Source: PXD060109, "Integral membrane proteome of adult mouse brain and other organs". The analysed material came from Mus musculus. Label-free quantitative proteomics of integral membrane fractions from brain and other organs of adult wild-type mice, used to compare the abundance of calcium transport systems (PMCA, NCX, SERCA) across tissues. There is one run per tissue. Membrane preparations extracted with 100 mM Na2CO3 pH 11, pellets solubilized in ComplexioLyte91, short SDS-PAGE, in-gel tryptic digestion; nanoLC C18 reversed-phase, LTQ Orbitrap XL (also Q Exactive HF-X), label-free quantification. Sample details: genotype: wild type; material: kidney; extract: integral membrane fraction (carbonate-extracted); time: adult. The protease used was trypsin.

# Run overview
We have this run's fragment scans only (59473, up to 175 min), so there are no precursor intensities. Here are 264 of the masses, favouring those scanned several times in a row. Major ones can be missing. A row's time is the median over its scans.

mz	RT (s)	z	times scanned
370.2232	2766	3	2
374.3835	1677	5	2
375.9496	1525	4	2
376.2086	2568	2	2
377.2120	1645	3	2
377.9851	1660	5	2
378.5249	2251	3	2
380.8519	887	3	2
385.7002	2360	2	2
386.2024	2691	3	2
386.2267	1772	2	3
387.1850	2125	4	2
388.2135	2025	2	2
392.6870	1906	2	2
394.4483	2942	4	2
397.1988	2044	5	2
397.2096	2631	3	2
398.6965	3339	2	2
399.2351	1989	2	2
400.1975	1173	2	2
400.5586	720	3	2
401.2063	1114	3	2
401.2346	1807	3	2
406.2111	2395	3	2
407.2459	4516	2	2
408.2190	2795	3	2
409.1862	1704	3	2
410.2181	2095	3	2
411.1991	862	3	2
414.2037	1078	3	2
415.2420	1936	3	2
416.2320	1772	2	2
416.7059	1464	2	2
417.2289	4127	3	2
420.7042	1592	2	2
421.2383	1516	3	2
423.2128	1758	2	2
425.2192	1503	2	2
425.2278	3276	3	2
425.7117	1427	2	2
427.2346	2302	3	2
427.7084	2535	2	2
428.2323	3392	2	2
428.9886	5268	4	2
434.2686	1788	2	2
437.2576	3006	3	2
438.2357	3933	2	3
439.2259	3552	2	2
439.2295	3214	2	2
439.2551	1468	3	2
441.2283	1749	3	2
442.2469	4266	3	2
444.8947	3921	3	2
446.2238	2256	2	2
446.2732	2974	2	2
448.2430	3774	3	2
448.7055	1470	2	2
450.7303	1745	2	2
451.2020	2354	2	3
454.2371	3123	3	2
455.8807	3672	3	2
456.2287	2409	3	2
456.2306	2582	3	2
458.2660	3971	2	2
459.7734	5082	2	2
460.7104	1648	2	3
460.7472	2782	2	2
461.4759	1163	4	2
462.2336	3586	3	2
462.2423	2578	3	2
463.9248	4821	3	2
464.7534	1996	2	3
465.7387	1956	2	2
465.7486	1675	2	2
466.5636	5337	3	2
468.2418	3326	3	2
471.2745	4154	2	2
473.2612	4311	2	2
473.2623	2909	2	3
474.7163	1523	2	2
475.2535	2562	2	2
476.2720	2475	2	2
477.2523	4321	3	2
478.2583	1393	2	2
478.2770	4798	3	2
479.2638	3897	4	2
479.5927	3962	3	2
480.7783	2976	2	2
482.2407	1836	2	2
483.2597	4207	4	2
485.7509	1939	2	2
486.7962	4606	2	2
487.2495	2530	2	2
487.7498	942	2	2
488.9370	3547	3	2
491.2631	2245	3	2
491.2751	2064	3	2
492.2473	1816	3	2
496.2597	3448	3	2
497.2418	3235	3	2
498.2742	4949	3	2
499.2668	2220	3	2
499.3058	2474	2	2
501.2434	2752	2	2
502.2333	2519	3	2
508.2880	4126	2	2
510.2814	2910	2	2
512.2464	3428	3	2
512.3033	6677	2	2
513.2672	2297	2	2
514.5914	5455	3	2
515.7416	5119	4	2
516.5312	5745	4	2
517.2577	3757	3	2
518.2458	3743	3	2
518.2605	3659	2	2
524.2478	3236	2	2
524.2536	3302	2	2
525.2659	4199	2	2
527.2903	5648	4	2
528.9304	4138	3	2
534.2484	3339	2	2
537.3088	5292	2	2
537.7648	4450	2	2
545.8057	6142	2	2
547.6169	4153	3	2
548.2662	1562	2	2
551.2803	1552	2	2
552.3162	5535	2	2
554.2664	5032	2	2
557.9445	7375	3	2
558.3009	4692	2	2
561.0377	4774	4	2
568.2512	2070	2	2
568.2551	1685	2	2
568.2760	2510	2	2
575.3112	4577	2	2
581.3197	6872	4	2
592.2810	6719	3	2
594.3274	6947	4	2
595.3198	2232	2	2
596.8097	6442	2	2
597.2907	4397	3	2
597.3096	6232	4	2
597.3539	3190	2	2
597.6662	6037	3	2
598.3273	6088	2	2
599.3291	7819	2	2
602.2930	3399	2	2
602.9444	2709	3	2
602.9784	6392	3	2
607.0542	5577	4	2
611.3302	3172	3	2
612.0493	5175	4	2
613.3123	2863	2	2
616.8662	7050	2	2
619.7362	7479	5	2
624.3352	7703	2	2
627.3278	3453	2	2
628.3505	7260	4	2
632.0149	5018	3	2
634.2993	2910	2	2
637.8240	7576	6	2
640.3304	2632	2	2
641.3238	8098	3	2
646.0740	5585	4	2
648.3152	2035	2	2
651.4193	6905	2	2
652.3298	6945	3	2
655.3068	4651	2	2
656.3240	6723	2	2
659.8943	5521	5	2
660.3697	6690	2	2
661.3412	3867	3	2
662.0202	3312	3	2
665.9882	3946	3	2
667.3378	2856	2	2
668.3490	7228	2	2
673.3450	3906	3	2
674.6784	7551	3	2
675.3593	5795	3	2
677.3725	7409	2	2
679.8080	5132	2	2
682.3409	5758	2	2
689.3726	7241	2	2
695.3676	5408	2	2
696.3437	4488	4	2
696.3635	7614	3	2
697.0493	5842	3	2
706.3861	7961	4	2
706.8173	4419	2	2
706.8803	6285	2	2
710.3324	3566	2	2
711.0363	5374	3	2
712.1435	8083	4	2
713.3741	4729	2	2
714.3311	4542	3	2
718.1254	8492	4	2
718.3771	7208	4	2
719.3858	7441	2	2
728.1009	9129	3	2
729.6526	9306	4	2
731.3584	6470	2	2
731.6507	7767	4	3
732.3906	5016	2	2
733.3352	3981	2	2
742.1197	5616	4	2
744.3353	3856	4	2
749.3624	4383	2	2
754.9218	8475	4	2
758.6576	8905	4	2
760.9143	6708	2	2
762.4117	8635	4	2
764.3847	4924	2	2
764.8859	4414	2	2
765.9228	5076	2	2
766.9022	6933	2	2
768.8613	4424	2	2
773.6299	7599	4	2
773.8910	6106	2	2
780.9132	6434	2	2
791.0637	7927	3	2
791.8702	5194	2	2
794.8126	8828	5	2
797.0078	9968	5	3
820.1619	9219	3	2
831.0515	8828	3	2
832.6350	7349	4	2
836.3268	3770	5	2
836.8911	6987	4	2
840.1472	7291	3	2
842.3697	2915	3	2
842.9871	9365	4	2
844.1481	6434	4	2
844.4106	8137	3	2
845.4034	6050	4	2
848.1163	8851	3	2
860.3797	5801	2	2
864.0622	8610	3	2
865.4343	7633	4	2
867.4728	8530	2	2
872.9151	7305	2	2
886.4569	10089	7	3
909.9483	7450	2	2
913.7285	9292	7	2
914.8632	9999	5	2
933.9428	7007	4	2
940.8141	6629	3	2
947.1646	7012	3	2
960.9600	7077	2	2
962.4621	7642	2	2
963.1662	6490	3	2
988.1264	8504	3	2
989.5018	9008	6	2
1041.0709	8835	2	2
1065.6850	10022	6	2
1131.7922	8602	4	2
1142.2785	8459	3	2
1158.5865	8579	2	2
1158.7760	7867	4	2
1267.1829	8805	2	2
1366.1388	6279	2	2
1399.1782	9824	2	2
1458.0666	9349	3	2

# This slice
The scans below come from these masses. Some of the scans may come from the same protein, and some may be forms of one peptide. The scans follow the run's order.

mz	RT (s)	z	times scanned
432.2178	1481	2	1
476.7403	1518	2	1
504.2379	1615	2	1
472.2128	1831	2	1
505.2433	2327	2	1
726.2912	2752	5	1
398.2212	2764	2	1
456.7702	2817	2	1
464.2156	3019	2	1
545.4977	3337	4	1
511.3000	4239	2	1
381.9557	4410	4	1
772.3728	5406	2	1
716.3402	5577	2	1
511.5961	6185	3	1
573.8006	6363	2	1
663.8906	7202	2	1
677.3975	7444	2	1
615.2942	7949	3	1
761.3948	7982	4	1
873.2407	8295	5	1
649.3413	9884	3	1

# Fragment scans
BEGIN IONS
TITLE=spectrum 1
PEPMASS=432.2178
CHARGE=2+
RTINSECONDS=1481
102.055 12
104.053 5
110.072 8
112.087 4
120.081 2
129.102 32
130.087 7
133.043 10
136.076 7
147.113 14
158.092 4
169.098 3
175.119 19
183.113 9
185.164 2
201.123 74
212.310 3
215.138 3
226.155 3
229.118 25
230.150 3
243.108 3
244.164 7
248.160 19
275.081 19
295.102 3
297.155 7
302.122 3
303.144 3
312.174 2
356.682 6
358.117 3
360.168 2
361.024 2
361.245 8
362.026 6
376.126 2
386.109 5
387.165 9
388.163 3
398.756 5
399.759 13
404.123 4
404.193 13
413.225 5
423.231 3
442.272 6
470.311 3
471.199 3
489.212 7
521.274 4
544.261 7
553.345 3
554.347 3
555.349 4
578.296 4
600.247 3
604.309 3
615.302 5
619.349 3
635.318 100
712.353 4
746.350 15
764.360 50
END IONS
Fragment annotation: y1 +K at 147.113, y2 +T at 248.160, y3 +I at 361.245, y4 +C[Carbamidomethyl] at 521.274, y5 +G at 578.296, y6 +G at 635.318, y7 +E at 764.360, b2 +VE at 229.118, y1-H2O at 129.102, y1-NH3 at 130.087, y2-H2O at 230.150, y7-H2O at 746.350, a2 at 201.123, int IT at 215.138, int GGC[Carbamidomethyl] at 275.081, int GGC[Carbamidomethyl]I at 388.163, int EGGC[Carbamidomethyl] at 404.123, imm(E) at 102.055, imm(C(cam)) at 133.043
Sequences that fit:
1) VEGGC[Carbamidomethyl]ITK	firm, 99%
Source protein: CD151 antigen (Cd151, O35566)

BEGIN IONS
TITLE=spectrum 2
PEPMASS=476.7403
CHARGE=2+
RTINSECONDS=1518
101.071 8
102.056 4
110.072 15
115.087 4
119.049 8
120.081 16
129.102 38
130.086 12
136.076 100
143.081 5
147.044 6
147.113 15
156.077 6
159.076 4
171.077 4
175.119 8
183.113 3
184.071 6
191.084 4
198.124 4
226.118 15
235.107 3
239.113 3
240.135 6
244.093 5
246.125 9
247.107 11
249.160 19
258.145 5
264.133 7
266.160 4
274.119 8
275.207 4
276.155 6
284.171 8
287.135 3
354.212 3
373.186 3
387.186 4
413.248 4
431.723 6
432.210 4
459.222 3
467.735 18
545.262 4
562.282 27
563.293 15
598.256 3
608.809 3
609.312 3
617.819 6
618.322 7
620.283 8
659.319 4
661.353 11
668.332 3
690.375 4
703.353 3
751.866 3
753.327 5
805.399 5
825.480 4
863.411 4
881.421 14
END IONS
Fragment annotation: y1 +K at 147.113, y2 +E at 276.155, y5 +SAQ at 562.282, y6 +V at 661.353, y1-H2O at 129.102, y1-NH3 at 130.086, y2-H2O at 258.145, y3-NH3 at 387.186, y5-NH3 at 545.262, b2-H2O at 274.119, b3-H2O at 373.186, b6-H2O at 659.319, a1 at 101.071, a2 at 264.133, prec-H2O 2+ at 467.735, int SA at 159.076, int SAQ at 287.135, imm(E) at 102.056, imm(Y) at 136.076
Sequences that fit:
1) QYVSAQEK	firm, 98%
Source protein: GPI alpha-1,2-mannosyltransferase 3 (Pigb, Q9JJQ0)

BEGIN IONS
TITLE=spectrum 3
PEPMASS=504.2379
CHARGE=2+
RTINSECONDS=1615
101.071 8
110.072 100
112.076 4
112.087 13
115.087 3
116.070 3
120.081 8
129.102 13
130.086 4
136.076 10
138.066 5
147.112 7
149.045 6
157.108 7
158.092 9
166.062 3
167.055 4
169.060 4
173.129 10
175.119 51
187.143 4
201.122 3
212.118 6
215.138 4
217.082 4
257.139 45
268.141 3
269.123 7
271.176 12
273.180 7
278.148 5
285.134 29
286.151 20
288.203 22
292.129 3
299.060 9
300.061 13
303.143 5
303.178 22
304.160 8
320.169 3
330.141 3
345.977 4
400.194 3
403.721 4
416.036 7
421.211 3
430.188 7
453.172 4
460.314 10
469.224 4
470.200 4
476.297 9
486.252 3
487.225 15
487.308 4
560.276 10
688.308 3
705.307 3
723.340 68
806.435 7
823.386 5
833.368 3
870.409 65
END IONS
Fragment annotation: y1 +R at 175.119, y2 +Q at 303.178, y4 +QE at 560.276, y5 +Y at 723.340, y6 +F at 870.409, b2 +HF at 285.134, b5 +YQE at 705.307, b6 +Q at 833.368, y1-H2O at 157.108, y1-NH3 at 158.092, y2-NH3 at 286.151, b3-H2O at 430.188, a2 at 257.139, int YQ at 292.129, imm(Q) at 101.071, imm(H) at 110.072, imm(R-NH3) at 112.087, imm(F) at 120.081, imm(Y) at 136.076
Sequences that fit:
1) HFYQEQR	firm, 99%
Source protein: GPI alpha-1,2-mannosyltransferase 3 (Pigb, Q9JJQ0)

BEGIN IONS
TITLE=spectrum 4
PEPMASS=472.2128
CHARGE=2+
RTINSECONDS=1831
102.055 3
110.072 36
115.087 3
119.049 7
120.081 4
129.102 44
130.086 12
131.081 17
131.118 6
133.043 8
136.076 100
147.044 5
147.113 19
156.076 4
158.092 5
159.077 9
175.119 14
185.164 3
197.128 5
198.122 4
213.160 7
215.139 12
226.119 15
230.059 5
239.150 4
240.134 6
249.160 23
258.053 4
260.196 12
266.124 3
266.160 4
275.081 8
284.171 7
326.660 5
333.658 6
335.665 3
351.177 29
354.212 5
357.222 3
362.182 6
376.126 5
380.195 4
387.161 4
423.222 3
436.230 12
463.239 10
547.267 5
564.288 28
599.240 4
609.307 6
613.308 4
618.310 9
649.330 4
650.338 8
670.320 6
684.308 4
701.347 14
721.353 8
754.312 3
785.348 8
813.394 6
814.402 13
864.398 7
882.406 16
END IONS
Fragment annotation: y1 +K at 147.113, y3 +FE at 423.222, y5 +NM[Oxidation] at 684.308, y6 +T at 785.348, b2 +SA at 159.077, y1-H2O at 129.102, y1-NH3 at 130.086, y6-CH4SO at 721.353, a2 at 131.081, imm(E) at 102.055, imm(F) at 120.081
Sequences that fit:
1) SATNM[Oxidation]FEK	good, 90%
Source protein: Cholinephosphotransferase 1 (Chpt1, Q8C025)

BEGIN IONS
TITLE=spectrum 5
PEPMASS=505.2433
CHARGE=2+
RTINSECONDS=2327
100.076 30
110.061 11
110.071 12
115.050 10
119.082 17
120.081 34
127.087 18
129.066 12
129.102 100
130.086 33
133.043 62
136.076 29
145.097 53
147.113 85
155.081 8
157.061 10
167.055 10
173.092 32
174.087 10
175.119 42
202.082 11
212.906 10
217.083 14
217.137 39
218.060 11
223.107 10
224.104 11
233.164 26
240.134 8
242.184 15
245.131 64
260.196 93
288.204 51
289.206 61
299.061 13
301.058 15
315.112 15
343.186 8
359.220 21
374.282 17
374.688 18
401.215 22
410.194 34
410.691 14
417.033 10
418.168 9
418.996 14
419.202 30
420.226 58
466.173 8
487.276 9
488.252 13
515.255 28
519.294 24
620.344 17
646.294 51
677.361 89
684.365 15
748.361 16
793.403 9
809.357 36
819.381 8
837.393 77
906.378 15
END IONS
Fragment annotation: y1 +K at 147.113, y2 +L at 260.196, y3 +C[Carbamidomethyl] at 420.226, y4 +V at 519.294, y5 +T at 620.344, y6 +G at 677.361, y7 +C[Carbamidomethyl] at 837.393, y7 2+ at 419.202, b2 +AT at 173.092, y1-H2O at 129.102, y1-NH3 at 130.086, y2-H2O at 242.184, y7-H2O at 819.381, y7-H2O 2+ at 410.194, y7-NH3 2+ at 410.691, b2-H2O at 155.081, b3-H2O at 315.112, a2 at 145.097, imm(C(cam)) at 133.043
Sequences that fit:
1) ATC[Carbamidomethyl]GTVC[Carbamidomethyl]LK	firm, 99%
Source protein: CD151 antigen (Cd151, O35566)
Likely interfering peptide: NSYMNPER (2+, m/z 505.72): y1 at 175.119, b2 at 202.082, y3 at 401.215, y4 at 515.255, y5 at 646.294, y6 at 809.357

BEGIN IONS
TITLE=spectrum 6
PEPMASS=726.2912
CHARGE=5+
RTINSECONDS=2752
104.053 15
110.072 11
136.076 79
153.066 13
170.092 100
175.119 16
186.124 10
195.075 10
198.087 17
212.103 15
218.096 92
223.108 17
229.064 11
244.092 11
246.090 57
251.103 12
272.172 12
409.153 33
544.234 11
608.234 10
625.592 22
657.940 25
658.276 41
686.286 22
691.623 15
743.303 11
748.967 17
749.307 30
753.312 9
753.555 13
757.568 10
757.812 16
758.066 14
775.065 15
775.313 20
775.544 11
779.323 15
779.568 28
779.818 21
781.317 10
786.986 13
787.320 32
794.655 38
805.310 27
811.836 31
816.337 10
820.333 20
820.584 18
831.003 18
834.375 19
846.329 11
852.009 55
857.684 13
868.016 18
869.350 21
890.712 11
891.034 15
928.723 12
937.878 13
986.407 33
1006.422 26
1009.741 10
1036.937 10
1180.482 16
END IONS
Fragment annotation: nothing assigned
Sequences that fit: not identified

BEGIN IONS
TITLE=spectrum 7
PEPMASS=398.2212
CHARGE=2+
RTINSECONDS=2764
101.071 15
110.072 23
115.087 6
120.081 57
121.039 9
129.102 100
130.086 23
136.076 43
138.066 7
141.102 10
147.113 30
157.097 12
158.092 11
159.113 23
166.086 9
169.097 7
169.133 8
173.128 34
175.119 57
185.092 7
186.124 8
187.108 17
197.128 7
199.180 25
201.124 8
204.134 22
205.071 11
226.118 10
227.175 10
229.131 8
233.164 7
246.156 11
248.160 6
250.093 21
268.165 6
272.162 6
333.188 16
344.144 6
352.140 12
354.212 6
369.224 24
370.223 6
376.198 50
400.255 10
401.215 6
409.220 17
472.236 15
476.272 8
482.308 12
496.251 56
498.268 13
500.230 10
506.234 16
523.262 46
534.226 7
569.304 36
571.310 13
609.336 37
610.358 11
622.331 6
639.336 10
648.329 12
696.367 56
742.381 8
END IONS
Fragment annotation: y1 +R at 175.119, y2 +A at 246.156, y3 +S at 333.188, y4 +Y at 496.251, y5 +I at 609.336, y6 +S at 696.367, b2 +VS at 187.108, y1-NH3 at 158.092, y2-NH3 at 229.131, b2-H2O at 169.097, a2 at 159.113, imm(Y) at 136.076
Sequences that fit:
1) VSIYSAR	firm, 99%
Source protein: Potassium voltage-gated channel subfamily KQT member 1 (Kcnq1, P97414)

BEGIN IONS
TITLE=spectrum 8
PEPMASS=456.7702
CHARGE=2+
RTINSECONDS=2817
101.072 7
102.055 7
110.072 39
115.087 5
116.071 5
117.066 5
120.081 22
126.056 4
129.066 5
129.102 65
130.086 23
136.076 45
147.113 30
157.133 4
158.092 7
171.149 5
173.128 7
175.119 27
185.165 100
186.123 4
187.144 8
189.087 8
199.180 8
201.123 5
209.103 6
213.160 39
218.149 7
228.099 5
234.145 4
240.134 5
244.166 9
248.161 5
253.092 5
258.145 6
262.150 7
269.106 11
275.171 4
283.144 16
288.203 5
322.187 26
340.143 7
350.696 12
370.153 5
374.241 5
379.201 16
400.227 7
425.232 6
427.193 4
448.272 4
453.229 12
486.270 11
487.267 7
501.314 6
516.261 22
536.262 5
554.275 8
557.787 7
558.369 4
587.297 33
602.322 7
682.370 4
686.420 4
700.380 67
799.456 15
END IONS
Fragment annotation: y1 +K at 147.113, y2 +T at 248.161, y3 +M at 379.201, y4 +H at 516.261, y5 +A at 587.297, y6 +I at 700.380, y6 2+ at 350.696, y7 +V at 799.456, y7 2+ at 400.227, b2 +LV at 213.160, y1-H2O at 129.102, y1-NH3 at 130.086, y6-H2O at 682.370, a2 at 185.165, int AH at 209.103, int HM at 269.106, int IAH at 322.187, int AHM at 340.143, int HMT at 370.153, int IAHM at 453.229, imm(H) at 110.072
Sequences that fit:
1) LVIAHMTK	firm, 99%
Source protein: Cholinephosphotransferase 1 (Chpt1, Q8C025)

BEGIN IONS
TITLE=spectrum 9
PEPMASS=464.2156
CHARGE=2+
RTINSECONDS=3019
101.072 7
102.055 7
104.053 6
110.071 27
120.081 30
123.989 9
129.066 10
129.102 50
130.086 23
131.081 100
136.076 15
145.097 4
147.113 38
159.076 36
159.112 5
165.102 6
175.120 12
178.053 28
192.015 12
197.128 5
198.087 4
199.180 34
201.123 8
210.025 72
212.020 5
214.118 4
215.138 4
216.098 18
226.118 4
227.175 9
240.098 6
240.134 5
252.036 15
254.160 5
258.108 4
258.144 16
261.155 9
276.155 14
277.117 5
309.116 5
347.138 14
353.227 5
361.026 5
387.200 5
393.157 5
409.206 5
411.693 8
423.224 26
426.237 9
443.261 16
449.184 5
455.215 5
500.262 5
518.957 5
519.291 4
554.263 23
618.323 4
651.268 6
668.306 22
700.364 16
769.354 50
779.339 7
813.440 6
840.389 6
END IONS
Relative to scan 4, the neutral mass is about 15.99 Da lighter. Recurring here: that scan's b2, y1 and y3. Shifted by that mass: scan 4's y5 to 668.306, y6 to 769.354.
Fragment annotation: y1 +K at 147.113, y2 +E at 276.155, y3 +F at 423.224, y4 +M at 554.263, y5 +N at 668.306, y6 +T at 769.354, y7 +A at 840.389, b2 +SA at 159.076, y1-H2O at 129.102, y1-NH3 at 130.086, y2-H2O at 258.144, y7-H2O 2+ at 411.693, a2 at 131.081, prec-H2O 2+ at 455.215, int TN-H2O at 198.087, int TN at 216.098, int FE at 277.117, int TNM at 347.138, int NMF at 393.157, imm(E) at 102.055, imm(M) at 104.053, imm(F) at 120.081
Sequences that fit:
1) SATNMFEK	firm, 99%
Source protein: Cholinephosphotransferase 1 (Chpt1, Q8C025)

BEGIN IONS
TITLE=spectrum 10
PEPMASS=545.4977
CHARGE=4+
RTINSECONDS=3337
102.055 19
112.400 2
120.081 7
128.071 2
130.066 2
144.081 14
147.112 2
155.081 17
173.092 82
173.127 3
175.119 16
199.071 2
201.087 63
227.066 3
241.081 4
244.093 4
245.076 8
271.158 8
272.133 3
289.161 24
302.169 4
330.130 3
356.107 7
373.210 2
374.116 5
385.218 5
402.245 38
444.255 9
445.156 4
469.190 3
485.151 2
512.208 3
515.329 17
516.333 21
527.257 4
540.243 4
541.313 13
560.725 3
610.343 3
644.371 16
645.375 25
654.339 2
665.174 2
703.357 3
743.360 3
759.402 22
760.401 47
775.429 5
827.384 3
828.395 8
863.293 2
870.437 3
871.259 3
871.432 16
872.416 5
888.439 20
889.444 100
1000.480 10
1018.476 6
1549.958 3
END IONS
Fragment annotation: nothing assigned
Sequences that fit: unknown

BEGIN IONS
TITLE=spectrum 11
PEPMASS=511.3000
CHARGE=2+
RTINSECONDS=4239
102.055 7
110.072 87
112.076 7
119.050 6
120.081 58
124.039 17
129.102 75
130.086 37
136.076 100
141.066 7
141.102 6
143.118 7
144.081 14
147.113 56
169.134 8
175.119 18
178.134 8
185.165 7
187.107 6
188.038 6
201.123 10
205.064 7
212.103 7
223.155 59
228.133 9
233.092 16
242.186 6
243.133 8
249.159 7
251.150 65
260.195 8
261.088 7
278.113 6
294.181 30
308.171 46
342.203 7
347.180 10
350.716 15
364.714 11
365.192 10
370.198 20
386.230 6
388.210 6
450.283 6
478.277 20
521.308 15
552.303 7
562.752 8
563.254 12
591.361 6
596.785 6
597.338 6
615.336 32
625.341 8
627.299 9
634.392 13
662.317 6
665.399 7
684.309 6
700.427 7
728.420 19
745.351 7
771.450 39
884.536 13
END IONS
Fragment annotation: y1 +K at 147.113, y2 +F at 294.181, y4 +NI at 521.308, y5 +L at 634.392, y6 +H at 771.450, y6 2+ at 386.230, y7 +L at 884.536, b2 +HL at 251.150, b3 +H at 388.210, b5 +LN at 615.336, b5 2+ at 308.171, b6 +I at 728.420, b6 2+ at 364.714, y1-H2O at 129.102, y1-NH3 at 130.086, b3-H2O at 370.198, a2 at 223.155, a6 at 700.427, int LN at 228.133, int HLN at 365.192, int LHLN at 478.277, imm(H) at 110.072, imm(F) at 120.081
Sequences that fit:
1) HLHLNIFK	firm, 99%
Source protein: Cholinephosphotransferase 1 (Chpt1, Q8C025)

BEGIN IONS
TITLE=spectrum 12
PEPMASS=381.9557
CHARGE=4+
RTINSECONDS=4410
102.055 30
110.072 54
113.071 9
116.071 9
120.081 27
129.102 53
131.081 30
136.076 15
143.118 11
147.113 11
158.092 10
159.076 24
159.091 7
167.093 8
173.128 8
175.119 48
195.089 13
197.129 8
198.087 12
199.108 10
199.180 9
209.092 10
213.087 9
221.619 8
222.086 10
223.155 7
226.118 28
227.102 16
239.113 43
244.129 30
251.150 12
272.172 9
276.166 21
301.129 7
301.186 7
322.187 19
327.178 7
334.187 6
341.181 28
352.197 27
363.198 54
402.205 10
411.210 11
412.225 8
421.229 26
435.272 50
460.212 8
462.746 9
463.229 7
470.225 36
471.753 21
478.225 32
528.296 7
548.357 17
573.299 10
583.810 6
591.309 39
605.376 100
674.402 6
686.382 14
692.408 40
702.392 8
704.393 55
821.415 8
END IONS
Fragment annotation: y1 +R at 175.119, y2 +T at 276.166, y3 +S at 363.198, y4 +D at 478.225, y5 +I at 591.309, y6 +L at 704.393, y7 2+ +H at 421.229, y8 2+ +T at 471.753, y9 2+ +I at 528.296, b2 +KD at 244.129, b3 +P at 341.181, b4 +E at 470.225, b7 +ITH at 821.415, b7 2+ at 411.210, y1-NH3 at 158.092, y4-H2O at 460.212, y5-H2O at 573.299, y6-H2O at 686.382, y7-H2O 2+ at 412.225, y8-H2O 2+ at 462.746, y10-H2O 2+ at 583.810, b2-H2O at 226.118, b2-NH3 at 227.102, b7-H2O 2+ at 402.205, int DP at 213.087, int HL-CO at 223.155, int TH at 239.113, int HL at 251.150, int ITH-H2O at 334.187, int ITH at 352.197, imm(E) at 102.055, imm(H) at 110.072
Sequences that fit:
1) KDPEITHLIDSTR	firm, 99%
Source protein: Carboxypeptidase M (Cpm, Q80V42)

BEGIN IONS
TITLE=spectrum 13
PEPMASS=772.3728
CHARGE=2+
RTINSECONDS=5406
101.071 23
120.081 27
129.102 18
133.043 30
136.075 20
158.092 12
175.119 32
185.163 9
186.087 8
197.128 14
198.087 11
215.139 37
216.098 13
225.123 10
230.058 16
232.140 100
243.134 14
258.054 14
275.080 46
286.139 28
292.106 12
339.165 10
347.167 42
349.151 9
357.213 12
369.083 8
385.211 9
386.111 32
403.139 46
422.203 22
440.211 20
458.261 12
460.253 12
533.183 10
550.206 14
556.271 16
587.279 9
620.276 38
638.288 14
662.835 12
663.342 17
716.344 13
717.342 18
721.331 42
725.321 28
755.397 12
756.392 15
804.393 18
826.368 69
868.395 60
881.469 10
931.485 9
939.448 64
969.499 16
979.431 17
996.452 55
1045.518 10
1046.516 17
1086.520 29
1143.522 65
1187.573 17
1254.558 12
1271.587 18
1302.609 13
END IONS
Fragment annotation: y1 +R at 175.119, y5 at 638.288, y6 +S at 725.321, y7 +T at 826.368, y8 +L at 939.448, y9 +F at 1086.520, y10 +T at 1187.573, b2 +EI at 243.134, y1-NH3 at 158.092, y5-H2O at 620.276, b2-H2O at 225.123, b3-H2O at 339.165, b4-H2O at 440.211, b5-H2O at 587.279, a2 at 215.139, imm(F) at 120.081, imm(Y) at 136.075
Sequences that fit:
1) EINTFLTSGNYER	firm, 99%
Source protein: GPI alpha-1,2-mannosyltransferase 3 (Pigb, Q9JJQ0)

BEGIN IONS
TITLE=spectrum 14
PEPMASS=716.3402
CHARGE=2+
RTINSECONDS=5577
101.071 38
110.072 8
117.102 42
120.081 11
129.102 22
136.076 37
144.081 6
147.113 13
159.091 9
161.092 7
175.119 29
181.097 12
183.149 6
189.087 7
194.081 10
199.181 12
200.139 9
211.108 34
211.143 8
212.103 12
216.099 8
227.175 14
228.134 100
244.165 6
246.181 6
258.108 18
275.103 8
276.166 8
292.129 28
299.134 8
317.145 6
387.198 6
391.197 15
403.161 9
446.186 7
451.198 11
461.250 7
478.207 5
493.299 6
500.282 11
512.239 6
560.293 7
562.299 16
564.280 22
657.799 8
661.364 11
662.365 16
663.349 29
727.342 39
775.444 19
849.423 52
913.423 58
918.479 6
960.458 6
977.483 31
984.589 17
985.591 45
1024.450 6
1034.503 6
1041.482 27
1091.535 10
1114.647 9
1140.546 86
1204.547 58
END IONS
Fragment annotation: y1 +R at 175.119, y3 +M[Oxidation]E at 451.198, y4 +L at 564.280, y5 +Y at 727.342, y6 +W at 913.423, y7 +Q at 1041.482, y8 +Y at 1204.547, b2 +VQ at 228.134, b3 +Y at 391.197, y3-CH4SO at 387.198, y4-CH4SO at 500.282, y5-CH4SO at 663.349, y6-CH4SO at 849.423, y7-CH4SO at 977.483, y7-NH3 at 1024.450, y7-H2O 2+ at 512.239, y8-CH4SO at 1140.546, y9-H2O 2+ at 657.799, b2-NH3 at 211.108, a2 at 200.139, int YQW at 478.207, imm(Q) at 101.071, imm(Y) at 136.076, imm(W) at 159.091
Sequences that fit:
1) VQYQWYLM[Oxidation]ER	firm, 99%
Source protein: NADH dehydrogenase [ubiquinone] 1 alpha subcomplex subunit 1 (Ndufa1, O35683)
Likely interfering peptide: TSQEPLIVTWQK (2+, m/z 715.39): y1 at 147.113, b2 at 189.087, b3 at 317.145, b4 at 446.186, y3 at 461.250, y4 at 562.299, y5 at 661.364, y8 at 984.589

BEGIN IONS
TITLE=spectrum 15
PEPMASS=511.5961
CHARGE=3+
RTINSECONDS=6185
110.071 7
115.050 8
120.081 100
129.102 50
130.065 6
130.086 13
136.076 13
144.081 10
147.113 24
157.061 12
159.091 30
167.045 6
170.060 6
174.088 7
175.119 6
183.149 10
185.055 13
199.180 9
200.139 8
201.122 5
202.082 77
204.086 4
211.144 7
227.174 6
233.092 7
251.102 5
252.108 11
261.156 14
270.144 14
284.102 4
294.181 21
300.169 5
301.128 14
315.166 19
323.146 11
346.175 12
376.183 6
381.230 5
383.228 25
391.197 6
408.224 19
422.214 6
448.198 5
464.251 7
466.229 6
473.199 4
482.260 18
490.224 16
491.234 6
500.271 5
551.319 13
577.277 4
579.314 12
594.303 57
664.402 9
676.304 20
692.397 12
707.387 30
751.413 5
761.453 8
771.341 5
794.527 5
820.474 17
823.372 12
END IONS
Fragment annotation: y1 +K at 147.113, y2 +N at 261.156, y3 +D at 376.183, y4 +N at 490.224, y5 +W at 676.304, y6 +F at 823.372, b4 at 500.271, y1-H2O at 129.102, y1-NH3 at 130.086, y4-NH3 at 473.199, b4-H2O at 482.260, b6-H2O at 692.397, int FWN at 448.198, imm(F) at 120.081, imm(W) at 159.091
Sequences that fit:
1) EEKLPLFWNDNK	firm, 99%
Source protein: Carboxypeptidase M (Cpm, Q80V42)
Likely interfering peptide: SNLIWNFK (2+, m/z 511.28): b2 at 202.082, y2 at 294.181, b3 at 315.166, y3 at 408.224, y4 at 594.303, y5 at 707.387, y6 at 820.474

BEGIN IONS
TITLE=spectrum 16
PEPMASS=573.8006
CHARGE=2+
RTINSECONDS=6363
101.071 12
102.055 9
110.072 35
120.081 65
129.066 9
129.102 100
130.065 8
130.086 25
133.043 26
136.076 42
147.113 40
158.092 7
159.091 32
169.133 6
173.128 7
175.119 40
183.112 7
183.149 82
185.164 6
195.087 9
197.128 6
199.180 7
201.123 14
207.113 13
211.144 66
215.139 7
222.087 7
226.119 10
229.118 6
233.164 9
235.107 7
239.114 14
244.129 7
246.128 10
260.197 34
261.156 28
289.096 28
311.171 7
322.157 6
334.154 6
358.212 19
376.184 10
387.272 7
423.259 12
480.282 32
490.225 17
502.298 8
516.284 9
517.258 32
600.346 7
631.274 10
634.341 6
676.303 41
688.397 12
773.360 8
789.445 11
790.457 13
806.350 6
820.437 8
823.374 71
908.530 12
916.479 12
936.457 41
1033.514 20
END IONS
Against scan 15, the neutral mass is about 386.18 Da lighter. The peaks in common include that scan's y1, y2, y3, y4, y5 and y6.
Fragment annotation: y1 +K at 147.113, y2 +N at 261.156, y3 +D at 376.184, y4 +N at 490.225, y5 +W at 676.303, y6 +F at 823.374, y7 +L at 936.457, y8 +P at 1033.514, y8 2+ at 517.258, b2 +LP at 211.144, y1-H2O at 129.102, y1-NH3 at 130.086, y2-NH3 at 244.129, y6-NH3 at 806.350, a2 at 183.149, int FW at 334.154, int PLF at 358.212, int PLFWND at 773.360, imm(F) at 120.081, imm(W) at 159.091
Sequences that fit:
1) LPLFWNDNK	firm, 99%
Source protein: Carboxypeptidase M (Cpm, Q80V42)
Likely interfering peptide: SKEVAWNLTSVDLVR (3+, m/z 572.98): y1 at 175.119, y3 at 387.272, y4 at 502.298, y6 at 688.397, y7 at 789.445

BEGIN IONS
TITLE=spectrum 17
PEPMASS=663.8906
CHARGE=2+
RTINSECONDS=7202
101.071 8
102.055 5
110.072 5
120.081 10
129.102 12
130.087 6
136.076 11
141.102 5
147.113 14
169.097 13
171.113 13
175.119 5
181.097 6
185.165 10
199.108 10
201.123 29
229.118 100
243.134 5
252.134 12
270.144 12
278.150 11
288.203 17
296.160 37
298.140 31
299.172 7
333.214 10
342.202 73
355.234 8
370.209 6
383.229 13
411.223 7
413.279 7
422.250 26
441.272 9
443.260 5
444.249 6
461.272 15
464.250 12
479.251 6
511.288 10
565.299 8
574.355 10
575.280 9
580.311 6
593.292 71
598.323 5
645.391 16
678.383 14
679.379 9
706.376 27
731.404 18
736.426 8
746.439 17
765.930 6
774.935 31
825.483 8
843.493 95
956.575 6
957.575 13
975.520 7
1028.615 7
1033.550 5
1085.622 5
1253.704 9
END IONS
Fragment annotation: y1 +R at 175.119, y2 +I at 288.203, y7 at 731.404, y9 +LL at 957.575, y10 +A at 1028.615, b2 +LG at 171.113, b3 +Q at 299.172, b4 +A at 370.209, imm(Q) at 101.071
Sequences that fit:
1) LGQALLSAVADIR	good, 90%
Source protein: GPI alpha-1,2-mannosyltransferase 3 (Pigb, Q9JJQ0)
Likely interfering peptide: VELVPPTPAEIPTAIQSVK (3+, m/z 663.71): y1 at 147.113, b2 at 229.118, y3 at 333.214, b3 at 342.202, b4 at 441.272, y4 at 461.272, y5 at 574.355, y6 at 645.391, b7 at 736.426, y7 at 746.439, y8 at 843.493, y9 at 956.575, y10 at 1085.622, y12 at 1253.704

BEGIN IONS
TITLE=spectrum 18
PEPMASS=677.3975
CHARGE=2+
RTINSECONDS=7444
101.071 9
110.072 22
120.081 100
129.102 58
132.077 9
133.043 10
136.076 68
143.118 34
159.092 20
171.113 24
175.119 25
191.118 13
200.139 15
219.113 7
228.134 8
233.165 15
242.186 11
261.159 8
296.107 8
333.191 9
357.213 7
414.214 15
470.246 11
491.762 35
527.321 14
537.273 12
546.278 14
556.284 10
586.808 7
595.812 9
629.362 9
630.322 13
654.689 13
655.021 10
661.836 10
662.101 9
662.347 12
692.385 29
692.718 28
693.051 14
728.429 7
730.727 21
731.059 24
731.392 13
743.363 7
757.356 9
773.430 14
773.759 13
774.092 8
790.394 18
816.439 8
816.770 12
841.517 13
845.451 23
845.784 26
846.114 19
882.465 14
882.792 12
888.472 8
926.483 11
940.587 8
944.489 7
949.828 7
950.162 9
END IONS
Fragment annotation: y6 at 629.362, y7 +V at 728.429, y8 +L at 841.517, y9 +V at 940.587, b2 +NL at 228.134, b3 +W at 414.214, y1-H2O at 129.102, a2 at 200.139, imm(Q) at 101.071, imm(W) at 159.092
Sequences that fit:
1) NLWVLVVGQTPK	good, 90%
Source protein: Carboxypeptidase M (Cpm, Q80V42)

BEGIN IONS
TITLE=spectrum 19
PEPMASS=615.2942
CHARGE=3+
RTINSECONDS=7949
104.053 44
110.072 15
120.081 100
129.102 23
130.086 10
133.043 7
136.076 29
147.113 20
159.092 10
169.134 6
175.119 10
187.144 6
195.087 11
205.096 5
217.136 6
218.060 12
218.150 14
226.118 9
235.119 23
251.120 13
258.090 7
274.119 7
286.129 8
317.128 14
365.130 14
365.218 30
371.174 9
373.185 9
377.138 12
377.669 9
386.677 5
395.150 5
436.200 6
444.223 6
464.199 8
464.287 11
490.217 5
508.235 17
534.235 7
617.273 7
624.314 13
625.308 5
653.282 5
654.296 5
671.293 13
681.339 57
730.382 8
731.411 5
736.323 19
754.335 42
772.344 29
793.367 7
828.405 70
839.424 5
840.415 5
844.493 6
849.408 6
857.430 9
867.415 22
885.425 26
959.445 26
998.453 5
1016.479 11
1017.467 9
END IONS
Fragment annotation: y1 +K at 147.113, y2 +A at 218.150, y3 +F at 365.218, y4 +V at 464.287, y5 +C[Carbamidomethyl] at 624.314, y6 +G at 681.339, y7 +F at 828.405, y8 +M at 959.445, b2 +HP at 235.119, b3 +C[Carbamidomethyl] at 395.150, b4 +L at 508.235, b5 +Y at 671.293, b6 +T at 772.344, b6 2+ at 386.677, b7 +L at 885.425, b8 +M at 1016.479, y1-H2O at 129.102, y1-NH3 at 130.086, b3-H2O at 377.138, b4-H2O at 490.217, b5-H2O at 653.282, b6-H2O at 754.335, b6-H2O 2+ at 377.669, b7-H2O at 867.415, b8-H2O at 998.453, a7 at 857.430, int FG at 205.096, int GC[Carbamidomethyl] at 218.060, int PC[Carbamidomethyl] at 258.090, int GC[Carbamidomethyl]V at 317.128, int FGC[Carbamidomethyl] at 365.130, int PC[Carbamidomethyl]L at 371.174, int FGC[Carbamidomethyl]V at 464.199, int PC[Carbamidomethyl]LY at 534.235, imm(M) at 104.053, imm(H) at 110.072, imm(F) at 120.081, imm(C(cam)) at 133.043, imm(Y) at 136.076
Sequences that fit:
1) HPC[Carbamidomethyl]LYTLMFGC[Carbamidomethyl]VFAK	firm, 99%
Source protein: Cholinephosphotransferase 1 (Chpt1, Q8C025)

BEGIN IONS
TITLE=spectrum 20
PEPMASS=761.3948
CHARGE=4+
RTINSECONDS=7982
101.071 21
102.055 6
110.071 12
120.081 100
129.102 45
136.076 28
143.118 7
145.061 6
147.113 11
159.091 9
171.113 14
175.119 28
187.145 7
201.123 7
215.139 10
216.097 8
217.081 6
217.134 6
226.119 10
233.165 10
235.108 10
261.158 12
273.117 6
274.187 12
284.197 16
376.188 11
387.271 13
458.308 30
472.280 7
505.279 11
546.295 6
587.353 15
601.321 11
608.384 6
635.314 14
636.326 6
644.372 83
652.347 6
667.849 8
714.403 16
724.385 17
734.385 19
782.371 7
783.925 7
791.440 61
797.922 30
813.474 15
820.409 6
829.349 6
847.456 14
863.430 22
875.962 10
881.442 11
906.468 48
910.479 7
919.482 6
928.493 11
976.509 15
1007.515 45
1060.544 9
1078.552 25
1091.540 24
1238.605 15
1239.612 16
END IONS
Fragment annotation: nothing assigned
Sequences that fit: unknown

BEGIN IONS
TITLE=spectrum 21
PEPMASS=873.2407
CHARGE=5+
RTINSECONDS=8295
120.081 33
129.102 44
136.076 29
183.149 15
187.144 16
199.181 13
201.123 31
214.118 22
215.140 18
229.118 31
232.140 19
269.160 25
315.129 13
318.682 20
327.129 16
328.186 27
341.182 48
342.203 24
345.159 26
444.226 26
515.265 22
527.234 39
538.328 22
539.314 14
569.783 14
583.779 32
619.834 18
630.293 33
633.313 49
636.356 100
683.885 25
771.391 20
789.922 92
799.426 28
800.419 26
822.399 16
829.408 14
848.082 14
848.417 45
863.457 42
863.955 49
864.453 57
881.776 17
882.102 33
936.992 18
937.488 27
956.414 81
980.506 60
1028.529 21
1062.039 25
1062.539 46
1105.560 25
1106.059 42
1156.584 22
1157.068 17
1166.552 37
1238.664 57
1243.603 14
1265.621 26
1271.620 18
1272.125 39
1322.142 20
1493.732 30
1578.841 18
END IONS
Fragment annotation: nothing assigned
Sequences that fit: no reliable match

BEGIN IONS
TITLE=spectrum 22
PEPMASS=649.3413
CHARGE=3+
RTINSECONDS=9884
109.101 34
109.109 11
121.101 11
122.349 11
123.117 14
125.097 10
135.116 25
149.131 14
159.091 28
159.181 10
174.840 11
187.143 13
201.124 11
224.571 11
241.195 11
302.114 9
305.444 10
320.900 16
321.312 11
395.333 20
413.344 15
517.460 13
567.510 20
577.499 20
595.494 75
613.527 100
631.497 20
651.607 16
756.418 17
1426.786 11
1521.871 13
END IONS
Fragment annotation: nothing assigned
Sequences that fit: no confident match

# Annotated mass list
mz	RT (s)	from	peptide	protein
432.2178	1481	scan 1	VEGGC[Carbamidomethyl]ITK	Cd151
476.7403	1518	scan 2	QYVSAQEK	Pigb
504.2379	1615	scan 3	HFYQEQR	Pigb
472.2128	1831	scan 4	SATNM[Oxidation]FEK	Chpt1
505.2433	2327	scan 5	ATC[Carbamidomethyl]GTVC[Carbamidomethyl]LK	Cd151
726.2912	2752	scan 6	unknown	-
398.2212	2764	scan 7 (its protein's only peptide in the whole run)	VSIYSAR	Kcnq1 (rests on one peptide)
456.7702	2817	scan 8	LVIAHMTK	Chpt1
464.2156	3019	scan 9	SATNMFEK	Chpt1
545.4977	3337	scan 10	unknown	-
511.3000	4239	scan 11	HLHLNIFK	Chpt1
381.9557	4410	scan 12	KDPEITHLIDSTR	Cpm
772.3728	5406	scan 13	EINTFLTSGNYER	Pigb
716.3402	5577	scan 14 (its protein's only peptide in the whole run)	VQYQWYLM[Oxidation]ER	Ndufa1 (rests on one peptide)
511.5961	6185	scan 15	EEKLPLFWNDNK	Cpm
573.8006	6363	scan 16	LPLFWNDNK	Cpm
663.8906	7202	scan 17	LGQALLSAVADIR	Pigb
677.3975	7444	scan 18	NLWVLVVGQTPK	Cpm
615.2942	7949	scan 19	HPC[Carbamidomethyl]LYTLMFGC[Carbamidomethyl]VFAK	Chpt1
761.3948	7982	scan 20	unknown	-
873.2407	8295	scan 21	unknown	-
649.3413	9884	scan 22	unknown	-

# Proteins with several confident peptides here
- Scans 1 and 5: 2 peptides of CD151 antigen (Cd151, O35566). These scans cover residues 9-17 and 204-211 of its 253 residues.
- Scans 2, 3, 13 and 17: 4 peptides of GPI alpha-1,2-mannosyltransferase 3 (Pigb, Q9JJQ0). These scans cover residues 31-38, 134-146, 235-241 and 496-508 of its 542 residues.
- Scans 4, 8, 9, 11 and 19: 4 peptides of Cholinephosphotransferase 1 (Chpt1, Q8C025). These scans cover residues 285-307, 312-319 and 376-383 of its 398 residues.
- Scans 12, 15, 16 and 18: 4 peptides of Carboxypeptidase M (Cpm, Q80V42). These scans cover residues 56-67, 106-118 and 290-301 of its 443 residues.